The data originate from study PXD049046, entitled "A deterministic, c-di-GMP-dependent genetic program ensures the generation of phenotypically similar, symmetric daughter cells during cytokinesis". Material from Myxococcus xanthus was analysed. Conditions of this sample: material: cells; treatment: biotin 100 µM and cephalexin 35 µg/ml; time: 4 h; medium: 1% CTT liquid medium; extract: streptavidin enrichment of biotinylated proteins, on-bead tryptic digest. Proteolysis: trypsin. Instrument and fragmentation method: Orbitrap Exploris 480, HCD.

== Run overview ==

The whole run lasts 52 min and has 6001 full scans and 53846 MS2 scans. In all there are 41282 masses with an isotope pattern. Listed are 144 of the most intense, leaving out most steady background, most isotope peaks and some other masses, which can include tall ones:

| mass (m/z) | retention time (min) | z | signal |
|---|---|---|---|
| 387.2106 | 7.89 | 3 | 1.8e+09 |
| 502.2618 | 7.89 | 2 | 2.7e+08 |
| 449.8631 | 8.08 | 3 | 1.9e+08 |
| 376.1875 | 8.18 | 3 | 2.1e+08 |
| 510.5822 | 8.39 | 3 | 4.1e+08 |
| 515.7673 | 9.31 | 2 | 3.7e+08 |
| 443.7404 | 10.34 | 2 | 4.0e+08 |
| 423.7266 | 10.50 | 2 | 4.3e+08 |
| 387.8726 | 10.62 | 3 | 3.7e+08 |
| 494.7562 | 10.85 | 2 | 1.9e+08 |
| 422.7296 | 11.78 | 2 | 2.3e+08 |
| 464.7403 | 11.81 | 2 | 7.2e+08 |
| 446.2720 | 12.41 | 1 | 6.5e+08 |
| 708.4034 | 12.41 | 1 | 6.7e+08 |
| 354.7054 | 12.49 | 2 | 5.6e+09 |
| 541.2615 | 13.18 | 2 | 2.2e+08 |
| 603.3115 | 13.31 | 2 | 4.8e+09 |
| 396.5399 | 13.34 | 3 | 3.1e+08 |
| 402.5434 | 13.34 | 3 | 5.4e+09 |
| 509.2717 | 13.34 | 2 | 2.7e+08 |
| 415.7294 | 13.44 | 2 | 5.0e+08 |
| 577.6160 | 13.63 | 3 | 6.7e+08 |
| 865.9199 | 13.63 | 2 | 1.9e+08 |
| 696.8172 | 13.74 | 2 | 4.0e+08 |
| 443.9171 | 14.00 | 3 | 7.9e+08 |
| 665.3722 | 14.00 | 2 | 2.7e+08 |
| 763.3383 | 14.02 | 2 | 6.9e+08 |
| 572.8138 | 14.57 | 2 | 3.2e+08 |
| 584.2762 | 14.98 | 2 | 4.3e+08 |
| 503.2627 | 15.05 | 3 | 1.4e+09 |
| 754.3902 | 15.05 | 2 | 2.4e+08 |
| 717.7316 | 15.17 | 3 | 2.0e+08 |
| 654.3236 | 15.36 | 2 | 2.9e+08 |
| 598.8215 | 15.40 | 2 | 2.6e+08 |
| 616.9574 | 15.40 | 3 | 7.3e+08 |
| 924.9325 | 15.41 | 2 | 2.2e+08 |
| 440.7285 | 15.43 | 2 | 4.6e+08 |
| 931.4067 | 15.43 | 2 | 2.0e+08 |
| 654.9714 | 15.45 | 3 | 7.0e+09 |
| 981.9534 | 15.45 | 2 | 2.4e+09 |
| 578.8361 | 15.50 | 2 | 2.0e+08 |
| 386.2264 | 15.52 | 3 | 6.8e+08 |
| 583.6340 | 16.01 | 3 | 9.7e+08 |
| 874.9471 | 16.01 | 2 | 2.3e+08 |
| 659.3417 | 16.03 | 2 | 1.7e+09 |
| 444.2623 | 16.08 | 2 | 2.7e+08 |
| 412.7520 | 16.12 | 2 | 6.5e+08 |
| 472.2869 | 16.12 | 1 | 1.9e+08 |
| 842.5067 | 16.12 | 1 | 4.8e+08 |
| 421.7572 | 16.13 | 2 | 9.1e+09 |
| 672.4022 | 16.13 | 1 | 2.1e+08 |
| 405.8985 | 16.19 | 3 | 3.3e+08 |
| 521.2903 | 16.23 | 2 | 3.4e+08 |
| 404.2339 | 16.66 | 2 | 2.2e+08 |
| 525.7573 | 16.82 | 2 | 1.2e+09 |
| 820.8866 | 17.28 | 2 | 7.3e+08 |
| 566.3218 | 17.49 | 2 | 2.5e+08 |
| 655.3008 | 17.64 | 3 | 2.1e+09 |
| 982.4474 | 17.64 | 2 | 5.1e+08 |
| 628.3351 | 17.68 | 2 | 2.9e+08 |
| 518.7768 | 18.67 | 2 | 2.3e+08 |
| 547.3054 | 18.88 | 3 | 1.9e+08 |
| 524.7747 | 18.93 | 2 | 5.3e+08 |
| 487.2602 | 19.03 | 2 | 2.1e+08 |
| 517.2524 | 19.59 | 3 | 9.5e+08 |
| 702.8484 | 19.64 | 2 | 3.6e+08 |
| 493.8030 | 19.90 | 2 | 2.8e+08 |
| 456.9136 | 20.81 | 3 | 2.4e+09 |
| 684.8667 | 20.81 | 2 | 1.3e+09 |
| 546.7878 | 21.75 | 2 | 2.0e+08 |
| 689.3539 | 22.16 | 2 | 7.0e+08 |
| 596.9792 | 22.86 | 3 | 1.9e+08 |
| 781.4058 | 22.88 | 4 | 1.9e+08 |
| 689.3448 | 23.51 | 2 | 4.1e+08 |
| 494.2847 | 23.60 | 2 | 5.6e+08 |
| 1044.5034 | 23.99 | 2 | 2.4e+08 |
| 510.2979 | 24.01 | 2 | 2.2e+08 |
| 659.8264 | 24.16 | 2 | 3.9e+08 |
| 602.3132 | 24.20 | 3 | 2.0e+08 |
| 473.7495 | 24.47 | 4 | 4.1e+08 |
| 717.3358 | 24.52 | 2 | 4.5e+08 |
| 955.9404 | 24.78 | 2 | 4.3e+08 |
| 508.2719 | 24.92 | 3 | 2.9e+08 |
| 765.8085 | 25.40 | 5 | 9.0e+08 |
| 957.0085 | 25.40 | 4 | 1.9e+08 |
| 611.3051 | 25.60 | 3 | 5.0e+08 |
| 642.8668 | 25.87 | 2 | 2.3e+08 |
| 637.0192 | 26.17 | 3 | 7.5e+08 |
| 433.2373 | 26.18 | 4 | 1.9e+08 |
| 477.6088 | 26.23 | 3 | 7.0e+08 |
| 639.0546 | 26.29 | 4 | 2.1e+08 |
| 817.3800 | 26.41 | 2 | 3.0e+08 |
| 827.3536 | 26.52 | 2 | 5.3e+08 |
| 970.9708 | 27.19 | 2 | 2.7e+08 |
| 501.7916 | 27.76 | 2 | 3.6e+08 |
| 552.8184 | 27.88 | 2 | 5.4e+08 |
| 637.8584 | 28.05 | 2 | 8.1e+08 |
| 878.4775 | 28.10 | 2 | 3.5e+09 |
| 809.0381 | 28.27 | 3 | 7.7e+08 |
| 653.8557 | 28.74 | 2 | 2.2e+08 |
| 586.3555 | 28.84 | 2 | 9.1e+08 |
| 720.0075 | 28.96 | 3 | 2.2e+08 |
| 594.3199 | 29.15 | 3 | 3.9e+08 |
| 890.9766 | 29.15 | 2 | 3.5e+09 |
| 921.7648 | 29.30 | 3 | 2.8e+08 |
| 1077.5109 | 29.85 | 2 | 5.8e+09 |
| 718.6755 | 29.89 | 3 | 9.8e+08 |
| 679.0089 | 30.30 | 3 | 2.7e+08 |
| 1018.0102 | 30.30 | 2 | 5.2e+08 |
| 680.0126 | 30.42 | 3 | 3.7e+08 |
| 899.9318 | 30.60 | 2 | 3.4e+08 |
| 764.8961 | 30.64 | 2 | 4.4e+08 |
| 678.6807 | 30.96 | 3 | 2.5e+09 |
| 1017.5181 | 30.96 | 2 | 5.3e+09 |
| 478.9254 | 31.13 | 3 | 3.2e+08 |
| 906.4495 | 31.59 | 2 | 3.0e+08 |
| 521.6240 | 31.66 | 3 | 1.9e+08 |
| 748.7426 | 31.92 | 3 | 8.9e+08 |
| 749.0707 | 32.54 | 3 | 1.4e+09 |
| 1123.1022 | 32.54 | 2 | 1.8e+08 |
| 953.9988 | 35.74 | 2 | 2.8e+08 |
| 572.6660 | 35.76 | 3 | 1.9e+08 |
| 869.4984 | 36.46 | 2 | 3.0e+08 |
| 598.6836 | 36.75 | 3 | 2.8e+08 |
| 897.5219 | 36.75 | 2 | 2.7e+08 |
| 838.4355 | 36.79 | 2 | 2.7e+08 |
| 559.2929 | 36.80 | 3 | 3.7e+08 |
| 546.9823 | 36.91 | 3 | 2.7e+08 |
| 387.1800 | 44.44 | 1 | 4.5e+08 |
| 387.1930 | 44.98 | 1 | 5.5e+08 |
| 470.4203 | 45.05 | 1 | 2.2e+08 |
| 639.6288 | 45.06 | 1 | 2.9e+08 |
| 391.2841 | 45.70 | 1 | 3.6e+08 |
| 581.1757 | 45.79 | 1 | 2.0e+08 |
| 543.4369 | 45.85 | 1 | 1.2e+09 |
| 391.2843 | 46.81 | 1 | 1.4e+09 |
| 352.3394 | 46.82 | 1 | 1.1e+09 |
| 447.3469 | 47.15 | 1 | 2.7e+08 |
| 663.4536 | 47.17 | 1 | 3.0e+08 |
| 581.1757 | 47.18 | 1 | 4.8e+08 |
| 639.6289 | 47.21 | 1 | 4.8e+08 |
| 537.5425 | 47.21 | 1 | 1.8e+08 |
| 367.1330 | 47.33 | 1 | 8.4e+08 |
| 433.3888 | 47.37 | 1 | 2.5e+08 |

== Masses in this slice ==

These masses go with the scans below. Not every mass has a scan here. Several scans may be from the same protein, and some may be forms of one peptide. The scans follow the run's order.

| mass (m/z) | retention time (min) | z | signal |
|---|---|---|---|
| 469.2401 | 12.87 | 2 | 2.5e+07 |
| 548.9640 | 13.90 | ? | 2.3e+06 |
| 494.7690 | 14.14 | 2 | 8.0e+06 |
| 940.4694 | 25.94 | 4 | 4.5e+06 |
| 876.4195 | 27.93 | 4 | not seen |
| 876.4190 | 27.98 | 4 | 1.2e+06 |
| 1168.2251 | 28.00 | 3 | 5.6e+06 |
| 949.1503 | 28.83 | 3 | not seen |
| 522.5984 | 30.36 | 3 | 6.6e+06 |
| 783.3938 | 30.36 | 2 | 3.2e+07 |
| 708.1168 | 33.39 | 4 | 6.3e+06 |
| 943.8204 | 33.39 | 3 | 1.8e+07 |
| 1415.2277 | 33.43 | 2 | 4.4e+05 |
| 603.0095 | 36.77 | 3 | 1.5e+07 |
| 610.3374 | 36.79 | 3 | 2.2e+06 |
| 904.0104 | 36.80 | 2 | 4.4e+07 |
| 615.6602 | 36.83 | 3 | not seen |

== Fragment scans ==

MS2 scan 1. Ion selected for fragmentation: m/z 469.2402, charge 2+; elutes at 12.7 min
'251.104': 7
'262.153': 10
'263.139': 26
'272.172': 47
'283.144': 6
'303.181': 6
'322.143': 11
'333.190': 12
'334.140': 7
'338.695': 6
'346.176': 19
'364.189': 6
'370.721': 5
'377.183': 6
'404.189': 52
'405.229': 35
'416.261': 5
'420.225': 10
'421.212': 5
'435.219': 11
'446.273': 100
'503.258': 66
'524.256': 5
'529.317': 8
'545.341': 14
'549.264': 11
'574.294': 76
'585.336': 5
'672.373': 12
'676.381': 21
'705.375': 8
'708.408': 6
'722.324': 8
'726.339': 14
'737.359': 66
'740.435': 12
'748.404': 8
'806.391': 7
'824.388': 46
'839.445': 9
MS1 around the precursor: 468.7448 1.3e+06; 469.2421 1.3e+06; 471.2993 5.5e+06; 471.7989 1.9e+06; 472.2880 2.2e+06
Candidate peptides:
- LSYAVGDGR, probability 99%
Ion assignments: {"int SY": 251.104, "b3-H2O+": 346.176, "b3+": 364.189, "y4+": 404.189, "b4+": 435.219, "y5+": 503.258, "y6+": 574.294, "y7+": 737.359, "y8+": 824.388}

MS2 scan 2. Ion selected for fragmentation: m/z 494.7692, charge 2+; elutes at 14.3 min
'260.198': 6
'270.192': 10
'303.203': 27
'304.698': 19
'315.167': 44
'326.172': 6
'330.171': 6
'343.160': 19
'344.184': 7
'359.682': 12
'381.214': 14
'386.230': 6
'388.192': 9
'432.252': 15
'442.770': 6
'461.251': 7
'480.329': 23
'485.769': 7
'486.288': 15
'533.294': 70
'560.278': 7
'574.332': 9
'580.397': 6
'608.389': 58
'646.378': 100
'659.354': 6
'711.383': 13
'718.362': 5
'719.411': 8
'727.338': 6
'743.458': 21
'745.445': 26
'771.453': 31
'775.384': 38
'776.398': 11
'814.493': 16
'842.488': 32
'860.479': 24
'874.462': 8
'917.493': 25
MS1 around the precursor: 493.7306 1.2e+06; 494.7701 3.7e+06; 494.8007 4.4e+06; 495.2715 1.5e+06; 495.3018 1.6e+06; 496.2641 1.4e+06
Candidate peptides:
- AGDVITEVGK, probability 99%
Ion assignments: {"y3+": 303.203, "a4+": 315.167, "int ITE-H2O": 326.172, "b4+": 343.160, "int ITE": 344.184, "y4+": 432.252, "precursor-H2O++": 485.769, "y5+": 533.294, "y6+": 646.378, "y7+": 745.445, "y8+": 860.479, "y9+": 917.493}
Probable second peptide in the scan: RIPIQYAK (2+, m/z 494.80): b2+ 270.192, y3+ 381.214, b4+ 480.329, b5+ 608.389, y6+ 719.411, b6+ 771.453, b7+ 842.488

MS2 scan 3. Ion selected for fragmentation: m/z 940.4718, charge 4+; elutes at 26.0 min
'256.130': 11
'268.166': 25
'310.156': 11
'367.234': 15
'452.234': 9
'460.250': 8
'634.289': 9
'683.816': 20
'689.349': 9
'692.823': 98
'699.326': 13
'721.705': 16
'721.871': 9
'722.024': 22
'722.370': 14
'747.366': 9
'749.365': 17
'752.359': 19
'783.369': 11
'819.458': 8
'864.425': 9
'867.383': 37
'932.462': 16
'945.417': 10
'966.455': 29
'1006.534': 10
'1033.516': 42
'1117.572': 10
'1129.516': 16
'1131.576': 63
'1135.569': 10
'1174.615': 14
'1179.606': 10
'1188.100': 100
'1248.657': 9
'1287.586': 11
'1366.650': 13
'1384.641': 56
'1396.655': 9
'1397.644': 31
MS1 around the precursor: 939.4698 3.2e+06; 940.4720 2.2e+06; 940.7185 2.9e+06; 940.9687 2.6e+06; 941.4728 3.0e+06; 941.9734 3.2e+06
Candidate peptides:
- KKQDTTGQAEIELAAGHTGEPVLPGTYVDYETSPR, probability 90%
Ion assignments: {"int PGT": 256.130, "int LPG": 268.166, "int VLPG": 367.234, "y4+": 460.250, "y12-H2O++": 683.816, "b20+++": 689.349, "y12++": 692.823, "b13++": 721.871, "b13++ 13C": 722.370, "y13++": 749.365, "y6+": 752.359, "y7+": 867.383, "y8+": 966.455, "b20++": 1033.516, "y9+": 1129.516, "b22++": 1131.576, "b23-NH3++": 1179.606, "b23++": 1188.100, "y11+": 1287.586, "y12+": 1384.641}
Probable second peptide in the scan: DGQYGLIEPHAPAIAATGT (2+, m/z 941.47): b7+ 747.366, y11+ 1006.534, y12+ 1135.569, y13+ 1248.657

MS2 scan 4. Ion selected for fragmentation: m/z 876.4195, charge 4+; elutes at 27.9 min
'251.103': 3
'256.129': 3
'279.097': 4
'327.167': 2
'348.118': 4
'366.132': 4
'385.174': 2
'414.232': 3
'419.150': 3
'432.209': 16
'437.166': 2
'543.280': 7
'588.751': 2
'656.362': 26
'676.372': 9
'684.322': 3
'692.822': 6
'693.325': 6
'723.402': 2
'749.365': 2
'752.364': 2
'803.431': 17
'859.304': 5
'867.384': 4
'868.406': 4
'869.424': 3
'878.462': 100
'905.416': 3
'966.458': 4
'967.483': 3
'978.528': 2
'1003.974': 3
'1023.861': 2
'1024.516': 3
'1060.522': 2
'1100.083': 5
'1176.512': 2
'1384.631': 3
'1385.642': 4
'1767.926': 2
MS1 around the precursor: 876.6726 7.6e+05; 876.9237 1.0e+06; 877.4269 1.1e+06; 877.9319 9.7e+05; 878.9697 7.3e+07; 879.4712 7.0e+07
Compared with scan 3, this peptide measures about 256.21 Da lighter. The peaks in common include scan 3's y6+, y7+, y8+, y12+, y12++ and y13++. Moved by the same mass, divided by the ion's charge: scan 3's b20++ to 905.416 (b18++ here).
Candidate peptides:
- QDTTGQAEIELAAGHTGEPVLPGTYVDYETSPR, probability 60%
Ion assignments: {"y12-NH3++": 684.322, "y12++": 692.822, "y12++ 13C": 693.325, "y13++": 749.365, "y6+": 752.364, "y7+": 867.384, "b18++": 905.416, "y8+": 966.458, "y12+": 1384.631, "b14+": 1385.642}

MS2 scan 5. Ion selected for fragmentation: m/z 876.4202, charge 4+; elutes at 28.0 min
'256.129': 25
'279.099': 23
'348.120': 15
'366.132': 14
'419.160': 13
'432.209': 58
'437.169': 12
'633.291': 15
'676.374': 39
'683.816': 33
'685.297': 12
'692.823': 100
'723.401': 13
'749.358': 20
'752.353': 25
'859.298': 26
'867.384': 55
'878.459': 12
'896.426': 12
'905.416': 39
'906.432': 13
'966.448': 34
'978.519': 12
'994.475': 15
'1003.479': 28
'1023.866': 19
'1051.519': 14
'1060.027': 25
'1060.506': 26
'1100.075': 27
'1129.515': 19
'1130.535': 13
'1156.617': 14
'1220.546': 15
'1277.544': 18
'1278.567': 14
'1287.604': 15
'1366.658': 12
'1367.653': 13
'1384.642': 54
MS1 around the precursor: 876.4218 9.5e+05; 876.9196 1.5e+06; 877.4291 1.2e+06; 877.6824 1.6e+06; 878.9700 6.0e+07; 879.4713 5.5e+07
Against scan 3, the neutral mass is about 256.21 Da lighter. Shared peaks include scan 3's y6+, y7+, y8+, y9+, y11+, y12+, y12++ and y13++. Shifted by that mass, divided by the ion's charge: scan 3's b20++ to 905.416 (b18++ here), b22++ to 1003.479 (b20++ here).
Candidate peptides:
- QDTTGQAEIELAAGHTGEPVLPGTYVDYETSPR, probability 90%
Ion assignments: {"int PGT": 256.129, "int DY": 279.099, "int PGTYVD": 633.291, "y12-H2O++": 683.816, "y12++": 692.823, "y13++": 749.358, "y6+": 752.353, "y7+": 867.384, "b18-H2O++": 896.426, "b18++": 905.416, "y8+": 966.448, "b20-H2O++": 994.475, "b20++": 1003.479, "b21-NH3++": 1051.519, "b21++": 1060.027, "y9+": 1129.515, "y11+": 1287.604, "b14-H2O+": 1367.653, "y12+": 1384.642}

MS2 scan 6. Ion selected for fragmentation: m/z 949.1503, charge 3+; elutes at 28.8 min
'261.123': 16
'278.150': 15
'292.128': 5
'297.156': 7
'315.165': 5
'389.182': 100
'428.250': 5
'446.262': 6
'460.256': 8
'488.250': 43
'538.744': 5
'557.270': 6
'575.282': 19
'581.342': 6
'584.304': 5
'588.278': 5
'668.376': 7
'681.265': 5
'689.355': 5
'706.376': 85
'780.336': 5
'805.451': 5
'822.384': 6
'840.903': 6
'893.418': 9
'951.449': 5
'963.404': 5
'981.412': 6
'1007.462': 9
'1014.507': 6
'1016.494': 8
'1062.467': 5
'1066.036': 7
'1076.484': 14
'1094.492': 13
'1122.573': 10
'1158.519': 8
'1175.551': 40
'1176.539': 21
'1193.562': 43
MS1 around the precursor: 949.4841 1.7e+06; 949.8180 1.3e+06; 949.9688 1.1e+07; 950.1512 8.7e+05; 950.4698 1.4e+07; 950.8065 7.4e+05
Candidate peptides:
- AATASTVLVLQQSDFEAVM[Oxidation]AQSPSLHK, probability 90%
Ion assignments: {"b4-H2O+": 297.156, "b4+": 315.165, "y5+": 581.342, "b7-H2O+": 584.304, "y6+": 668.376, "y17-NH3++": 951.449, "y9+": 1014.507, "y18++": 1016.494, "y19++": 1066.036, "y20++": 1122.573}

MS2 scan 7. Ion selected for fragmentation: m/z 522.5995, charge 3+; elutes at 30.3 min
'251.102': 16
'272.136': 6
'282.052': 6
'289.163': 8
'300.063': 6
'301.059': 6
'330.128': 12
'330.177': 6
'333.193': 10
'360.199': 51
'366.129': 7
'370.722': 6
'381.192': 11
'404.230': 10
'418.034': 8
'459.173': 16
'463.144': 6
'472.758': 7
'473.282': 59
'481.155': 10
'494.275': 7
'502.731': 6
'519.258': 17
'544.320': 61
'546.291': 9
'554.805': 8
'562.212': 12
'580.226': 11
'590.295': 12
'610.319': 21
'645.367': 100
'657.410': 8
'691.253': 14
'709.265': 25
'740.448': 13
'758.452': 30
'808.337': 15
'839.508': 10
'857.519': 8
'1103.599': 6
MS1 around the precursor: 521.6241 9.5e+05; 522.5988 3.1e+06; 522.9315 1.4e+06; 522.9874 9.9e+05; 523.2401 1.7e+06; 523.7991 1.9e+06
Candidate peptides:
- SYDDVEVLTALANR, probability 99%
Ion assignments: {"b2+": 251.102, "y2-NH3+": 272.136, "y2+": 289.163, "int DDV": 330.128, "y3+": 360.199, "b3+": 366.129, "y7-H2O++": 370.722, "int DDVE": 459.173, "b4-H2O+": 463.144, "y4+": 473.282, "b4+": 481.155, "y5+": 544.320, "b5-H2O+": 562.212, "b5+": 580.226, "y6+": 645.367, "b6-H2O+": 691.253, "b6+": 709.265, "y7-H2O+": 740.448, "y7+": 758.452, "b7+": 808.337, "y8-H2O+": 839.508, "y8+": 857.519}

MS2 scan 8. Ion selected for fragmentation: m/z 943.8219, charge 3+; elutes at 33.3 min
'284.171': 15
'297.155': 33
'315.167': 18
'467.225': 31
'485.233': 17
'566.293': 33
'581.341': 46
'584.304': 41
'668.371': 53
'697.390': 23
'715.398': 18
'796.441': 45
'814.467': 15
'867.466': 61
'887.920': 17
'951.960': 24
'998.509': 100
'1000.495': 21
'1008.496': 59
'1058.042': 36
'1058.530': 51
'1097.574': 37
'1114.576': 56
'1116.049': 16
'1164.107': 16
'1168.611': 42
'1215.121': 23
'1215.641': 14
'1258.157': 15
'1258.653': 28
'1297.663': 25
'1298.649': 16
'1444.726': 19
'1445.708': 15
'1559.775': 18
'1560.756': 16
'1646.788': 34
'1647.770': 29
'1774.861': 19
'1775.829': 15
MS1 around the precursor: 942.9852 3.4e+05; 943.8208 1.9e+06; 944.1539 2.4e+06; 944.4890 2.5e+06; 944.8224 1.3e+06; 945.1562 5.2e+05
Compared with scan 6, the neutral mass is about 15.99 Da lighter. Shared peaks include that scan's b4+, y5+ and y6+. Shifted by that mass, divided by the ion's charge: that scan's y9+ to 998.509, y18++ to 1008.496, y19++ to 1058.042, y20++ to 1114.576.
Candidate peptides:
- AATASTVLVLQQSDFEAVMAQSPSLHK, probability 99%
Ion assignments: {"y2+": 284.171, "b4-H2O+": 297.155, "b4+": 315.167, "b6-H2O+": 485.233, "y5+": 581.341, "b7-H2O+": 584.304, "y6+": 668.371, "b8-H2O+": 697.390, "b8+": 715.398, "y7+": 796.441, "b9+": 814.467, "y8+": 867.466, "y16++": 887.920, "y17++": 951.960, "y9+": 998.509, "y18++": 1008.496, "y19++": 1058.042, "y10+": 1097.574, "y20++": 1114.576, "y21++": 1164.107, "y11+": 1168.611, "y23++": 1258.157, "y23++ 13C": 1258.653, "y12+": 1297.663, "y13+": 1444.726, "y14+": 1559.775, "y15+": 1646.788, "y16+": 1774.861}

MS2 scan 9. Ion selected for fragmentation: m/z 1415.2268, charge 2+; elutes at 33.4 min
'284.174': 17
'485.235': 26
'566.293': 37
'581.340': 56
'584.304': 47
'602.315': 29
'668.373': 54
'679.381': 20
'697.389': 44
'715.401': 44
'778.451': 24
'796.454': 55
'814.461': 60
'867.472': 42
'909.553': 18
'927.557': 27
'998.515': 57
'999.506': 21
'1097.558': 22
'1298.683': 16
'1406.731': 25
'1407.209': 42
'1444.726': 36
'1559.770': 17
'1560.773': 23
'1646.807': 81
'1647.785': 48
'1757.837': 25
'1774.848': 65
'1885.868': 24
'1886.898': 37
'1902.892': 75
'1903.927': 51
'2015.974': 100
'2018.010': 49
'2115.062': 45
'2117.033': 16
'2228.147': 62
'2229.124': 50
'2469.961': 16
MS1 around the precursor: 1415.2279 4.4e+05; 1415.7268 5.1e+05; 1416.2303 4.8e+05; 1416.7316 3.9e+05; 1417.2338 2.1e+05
Same neutral mass as scan 8, in a different charge state and at about the same time. The peaks in common include scan 8's y6+, y8+, y9+, y10+, y13+, y14+, y15+ and y16+.
Candidate peptides:
- AATASTVLVLQQSDFEAVMAQSPSLHK, probability 99%
Ion assignments: {"y2+": 284.174, "b6-H2O+": 485.235, "y5+": 581.340, "b7-H2O+": 584.304, "b7+": 602.315, "y6+": 668.373, "b8-H2O+": 697.389, "b8+": 715.401, "b9-H2O+": 796.454, "b9+": 814.461, "y8+": 867.472, "b10-H2O+": 909.553, "b10+": 927.557, "y9+": 998.515, "y18-H2O++": 999.506, "y10+": 1097.558, "precursor-NH3++": 1406.731, "y13+": 1444.726, "y14+": 1559.770, "y14+ 13C": 1560.773, "y15+": 1646.807, "y16-NH3+": 1757.837, "y16+": 1774.848, "y17-NH3+": 1885.868, "y17+": 1902.892, "y18+": 2015.974, "y19+": 2115.062, "y20+": 2228.147}

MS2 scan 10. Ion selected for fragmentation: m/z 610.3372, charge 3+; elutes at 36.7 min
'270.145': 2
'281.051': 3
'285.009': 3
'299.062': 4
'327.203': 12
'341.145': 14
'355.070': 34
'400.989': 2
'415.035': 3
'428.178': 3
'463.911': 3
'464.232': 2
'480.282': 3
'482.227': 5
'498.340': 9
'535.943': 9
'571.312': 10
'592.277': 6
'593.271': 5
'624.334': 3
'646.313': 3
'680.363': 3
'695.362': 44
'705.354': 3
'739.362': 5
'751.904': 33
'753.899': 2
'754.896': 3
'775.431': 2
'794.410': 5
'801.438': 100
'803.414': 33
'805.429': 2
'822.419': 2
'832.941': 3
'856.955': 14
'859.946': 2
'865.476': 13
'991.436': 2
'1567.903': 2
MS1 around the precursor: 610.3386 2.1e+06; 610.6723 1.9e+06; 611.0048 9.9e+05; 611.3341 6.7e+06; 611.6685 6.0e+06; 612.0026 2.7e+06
Candidate peptides:
- VQVIPQELC[Carbamidomethyl]ELPLLR with a sodium ion in place of a proton (+21.982 Da); the site is not settled, probability 40%
Ion assignments: {"b3+": 327.203, "y4+": 498.340, "y11++": 695.362, "y12++": 751.904, "y13++": 801.438, "y14-NH3++": 856.955, "y14++": 865.476}

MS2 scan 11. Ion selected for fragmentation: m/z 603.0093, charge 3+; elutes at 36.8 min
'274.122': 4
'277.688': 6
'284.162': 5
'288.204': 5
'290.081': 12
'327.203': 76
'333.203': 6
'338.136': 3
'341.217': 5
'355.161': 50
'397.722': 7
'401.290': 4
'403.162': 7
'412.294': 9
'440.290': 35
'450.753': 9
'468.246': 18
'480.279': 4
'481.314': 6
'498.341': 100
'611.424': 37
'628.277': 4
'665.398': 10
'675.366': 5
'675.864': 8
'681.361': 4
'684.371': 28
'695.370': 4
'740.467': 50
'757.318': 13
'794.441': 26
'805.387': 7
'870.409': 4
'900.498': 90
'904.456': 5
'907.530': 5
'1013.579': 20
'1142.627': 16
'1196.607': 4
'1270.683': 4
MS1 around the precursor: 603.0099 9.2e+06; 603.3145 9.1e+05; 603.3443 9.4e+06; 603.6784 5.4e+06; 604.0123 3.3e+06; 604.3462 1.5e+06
Candidate peptides:
- VQVIPQELC[Carbamidomethyl]ELPLLR, probability 99%
Ion assignments: {"int LC[Carbamidomethyl]": 274.122, "y2+": 288.204, "int C[Carbamidomethyl]E": 290.081, "b3+": 327.203, "int QVI": 341.217, "int PQE": 355.161, "y3+": 401.290, "int ELC[Carbamidomethyl]": 403.162, "a4+": 412.294, "b4+": 440.290, "y7++": 450.753, "int IPQE": 468.246, "y4-NH3+": 481.314, "y4+": 498.341, "y5+": 611.424, "int PQELC[Carbamidomethyl]": 628.277, "b6+": 665.398, "y11-H2O++": 675.366, "y11-NH3++": 675.864, "y11++": 684.371, "y6+": 740.467, "int PQELC[Carbamidomethyl]E": 757.318, "b7+": 794.441, "y7+": 900.498, "b8+": 907.530, "y8+": 1013.579, "y9+": 1142.627, "b10+": 1196.607, "y10+": 1270.683}

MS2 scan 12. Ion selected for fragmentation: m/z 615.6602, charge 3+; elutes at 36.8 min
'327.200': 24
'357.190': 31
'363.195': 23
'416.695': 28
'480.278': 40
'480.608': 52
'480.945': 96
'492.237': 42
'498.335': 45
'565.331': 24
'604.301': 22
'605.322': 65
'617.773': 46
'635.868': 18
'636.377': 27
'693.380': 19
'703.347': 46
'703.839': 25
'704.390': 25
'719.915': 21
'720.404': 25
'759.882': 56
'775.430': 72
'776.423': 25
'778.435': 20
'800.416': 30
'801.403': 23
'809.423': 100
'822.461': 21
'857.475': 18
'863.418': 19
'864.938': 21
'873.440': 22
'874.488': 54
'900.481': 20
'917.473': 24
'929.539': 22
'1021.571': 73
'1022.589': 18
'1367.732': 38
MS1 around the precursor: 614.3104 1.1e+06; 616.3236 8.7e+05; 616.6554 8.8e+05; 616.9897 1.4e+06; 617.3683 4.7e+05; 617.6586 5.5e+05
Candidate peptides:
- VQVIPQELC[Carbamidomethyl]ELPLLR plus a potassium ion in place of a proton (+37.956 Da), site not determined, probability 40%
Ion assignments: {"b3+": 327.200, "y4+": 498.335, "y11++": 703.347, "y12++": 759.882, "y13-H2O++": 800.416, "y13++": 809.423, "y14-NH3++": 864.938, "y14++": 873.440, "y7+": 900.481}

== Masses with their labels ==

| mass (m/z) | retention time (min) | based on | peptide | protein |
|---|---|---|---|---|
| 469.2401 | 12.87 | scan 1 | LSYAVGDGR | Cyclic nucleotide-binding domain protein (Q1CYZ6) |
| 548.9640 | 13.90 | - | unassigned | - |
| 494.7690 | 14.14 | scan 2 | AGDVITEVGK | Cyclic nucleotide-binding domain protein (Q1CYZ6) |
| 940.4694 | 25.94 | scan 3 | KKQDTTGQAEIELAAGHTGEPVLPGTYVDYETSPR | Cyclic nucleotide-binding domain protein (Q1CYZ6) |
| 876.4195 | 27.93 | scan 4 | QDTTGQAEIELAAGHTGEPVLPGTYVDYETSPR (uncertain) | Cyclic nucleotide-binding domain protein (Q1CYZ6), if the peptide is right |
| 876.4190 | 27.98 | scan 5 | QDTTGQAEIELAAGHTGEPVLPGTYVDYETSPR | Cyclic nucleotide-binding domain protein (Q1CYZ6) |
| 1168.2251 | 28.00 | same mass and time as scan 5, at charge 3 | QDTTGQAEIELAAGHTGEPVLPGTYVDYETSPR | Cyclic nucleotide-binding domain protein (Q1CYZ6) |
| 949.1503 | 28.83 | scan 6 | AATASTVLVLQQSDFEAVM[Oxidation]AQSPSLHK | Cyclic nucleotide-binding domain protein (Q1CYZ6) |
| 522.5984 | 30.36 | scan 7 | SYDDVEVLTALANR | Cyclic nucleotide-binding domain protein (Q1CYZ6) |
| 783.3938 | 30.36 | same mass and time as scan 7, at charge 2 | SYDDVEVLTALANR | Cyclic nucleotide-binding domain protein (Q1CYZ6) |
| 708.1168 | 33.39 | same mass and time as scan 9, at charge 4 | AATASTVLVLQQSDFEAVMAQSPSLHK | Cyclic nucleotide-binding domain protein (Q1CYZ6) |
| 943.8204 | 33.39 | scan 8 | AATASTVLVLQQSDFEAVMAQSPSLHK | Cyclic nucleotide-binding domain protein (Q1CYZ6) |
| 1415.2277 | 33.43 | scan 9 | AATASTVLVLQQSDFEAVMAQSPSLHK | Cyclic nucleotide-binding domain protein (Q1CYZ6) |
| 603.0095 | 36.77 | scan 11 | VQVIPQELC[Carbamidomethyl]ELPLLR | Cyclic nucleotide-binding domain protein (Q1CYZ6) |
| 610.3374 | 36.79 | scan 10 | VQVIPQELC[Carbamidomethyl]ELPLLR with a sodium ion in place of a proton (+21.982 Da); the site is not settled (only a guess) | Cyclic nucleotide-binding domain protein (Q1CYZ6), if the peptide is right |
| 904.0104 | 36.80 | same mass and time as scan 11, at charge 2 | VQVIPQELC[Carbamidomethyl]ELPLLR | Cyclic nucleotide-binding domain protein (Q1CYZ6) |
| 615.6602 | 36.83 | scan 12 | VQVIPQELC[Carbamidomethyl]ELPLLR with a potassium ion in place of a proton (+37.956 Da); the site is not settled (only a guess) | Cyclic nucleotide-binding domain protein (Q1CYZ6), if the peptide is right |

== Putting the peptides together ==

- Scans 1, 2, 3, 5, 6, 7, 8, 9 and 11: 7 peptides of Cyclic nucleotide-binding domain protein (MXAN_6248, Q1CYZ6). These scans cover residues 64-72, 82-110, 118-127, 181-207 and 218-252 of its 469 residues. Scans 4, 10 and 12 may belong here too.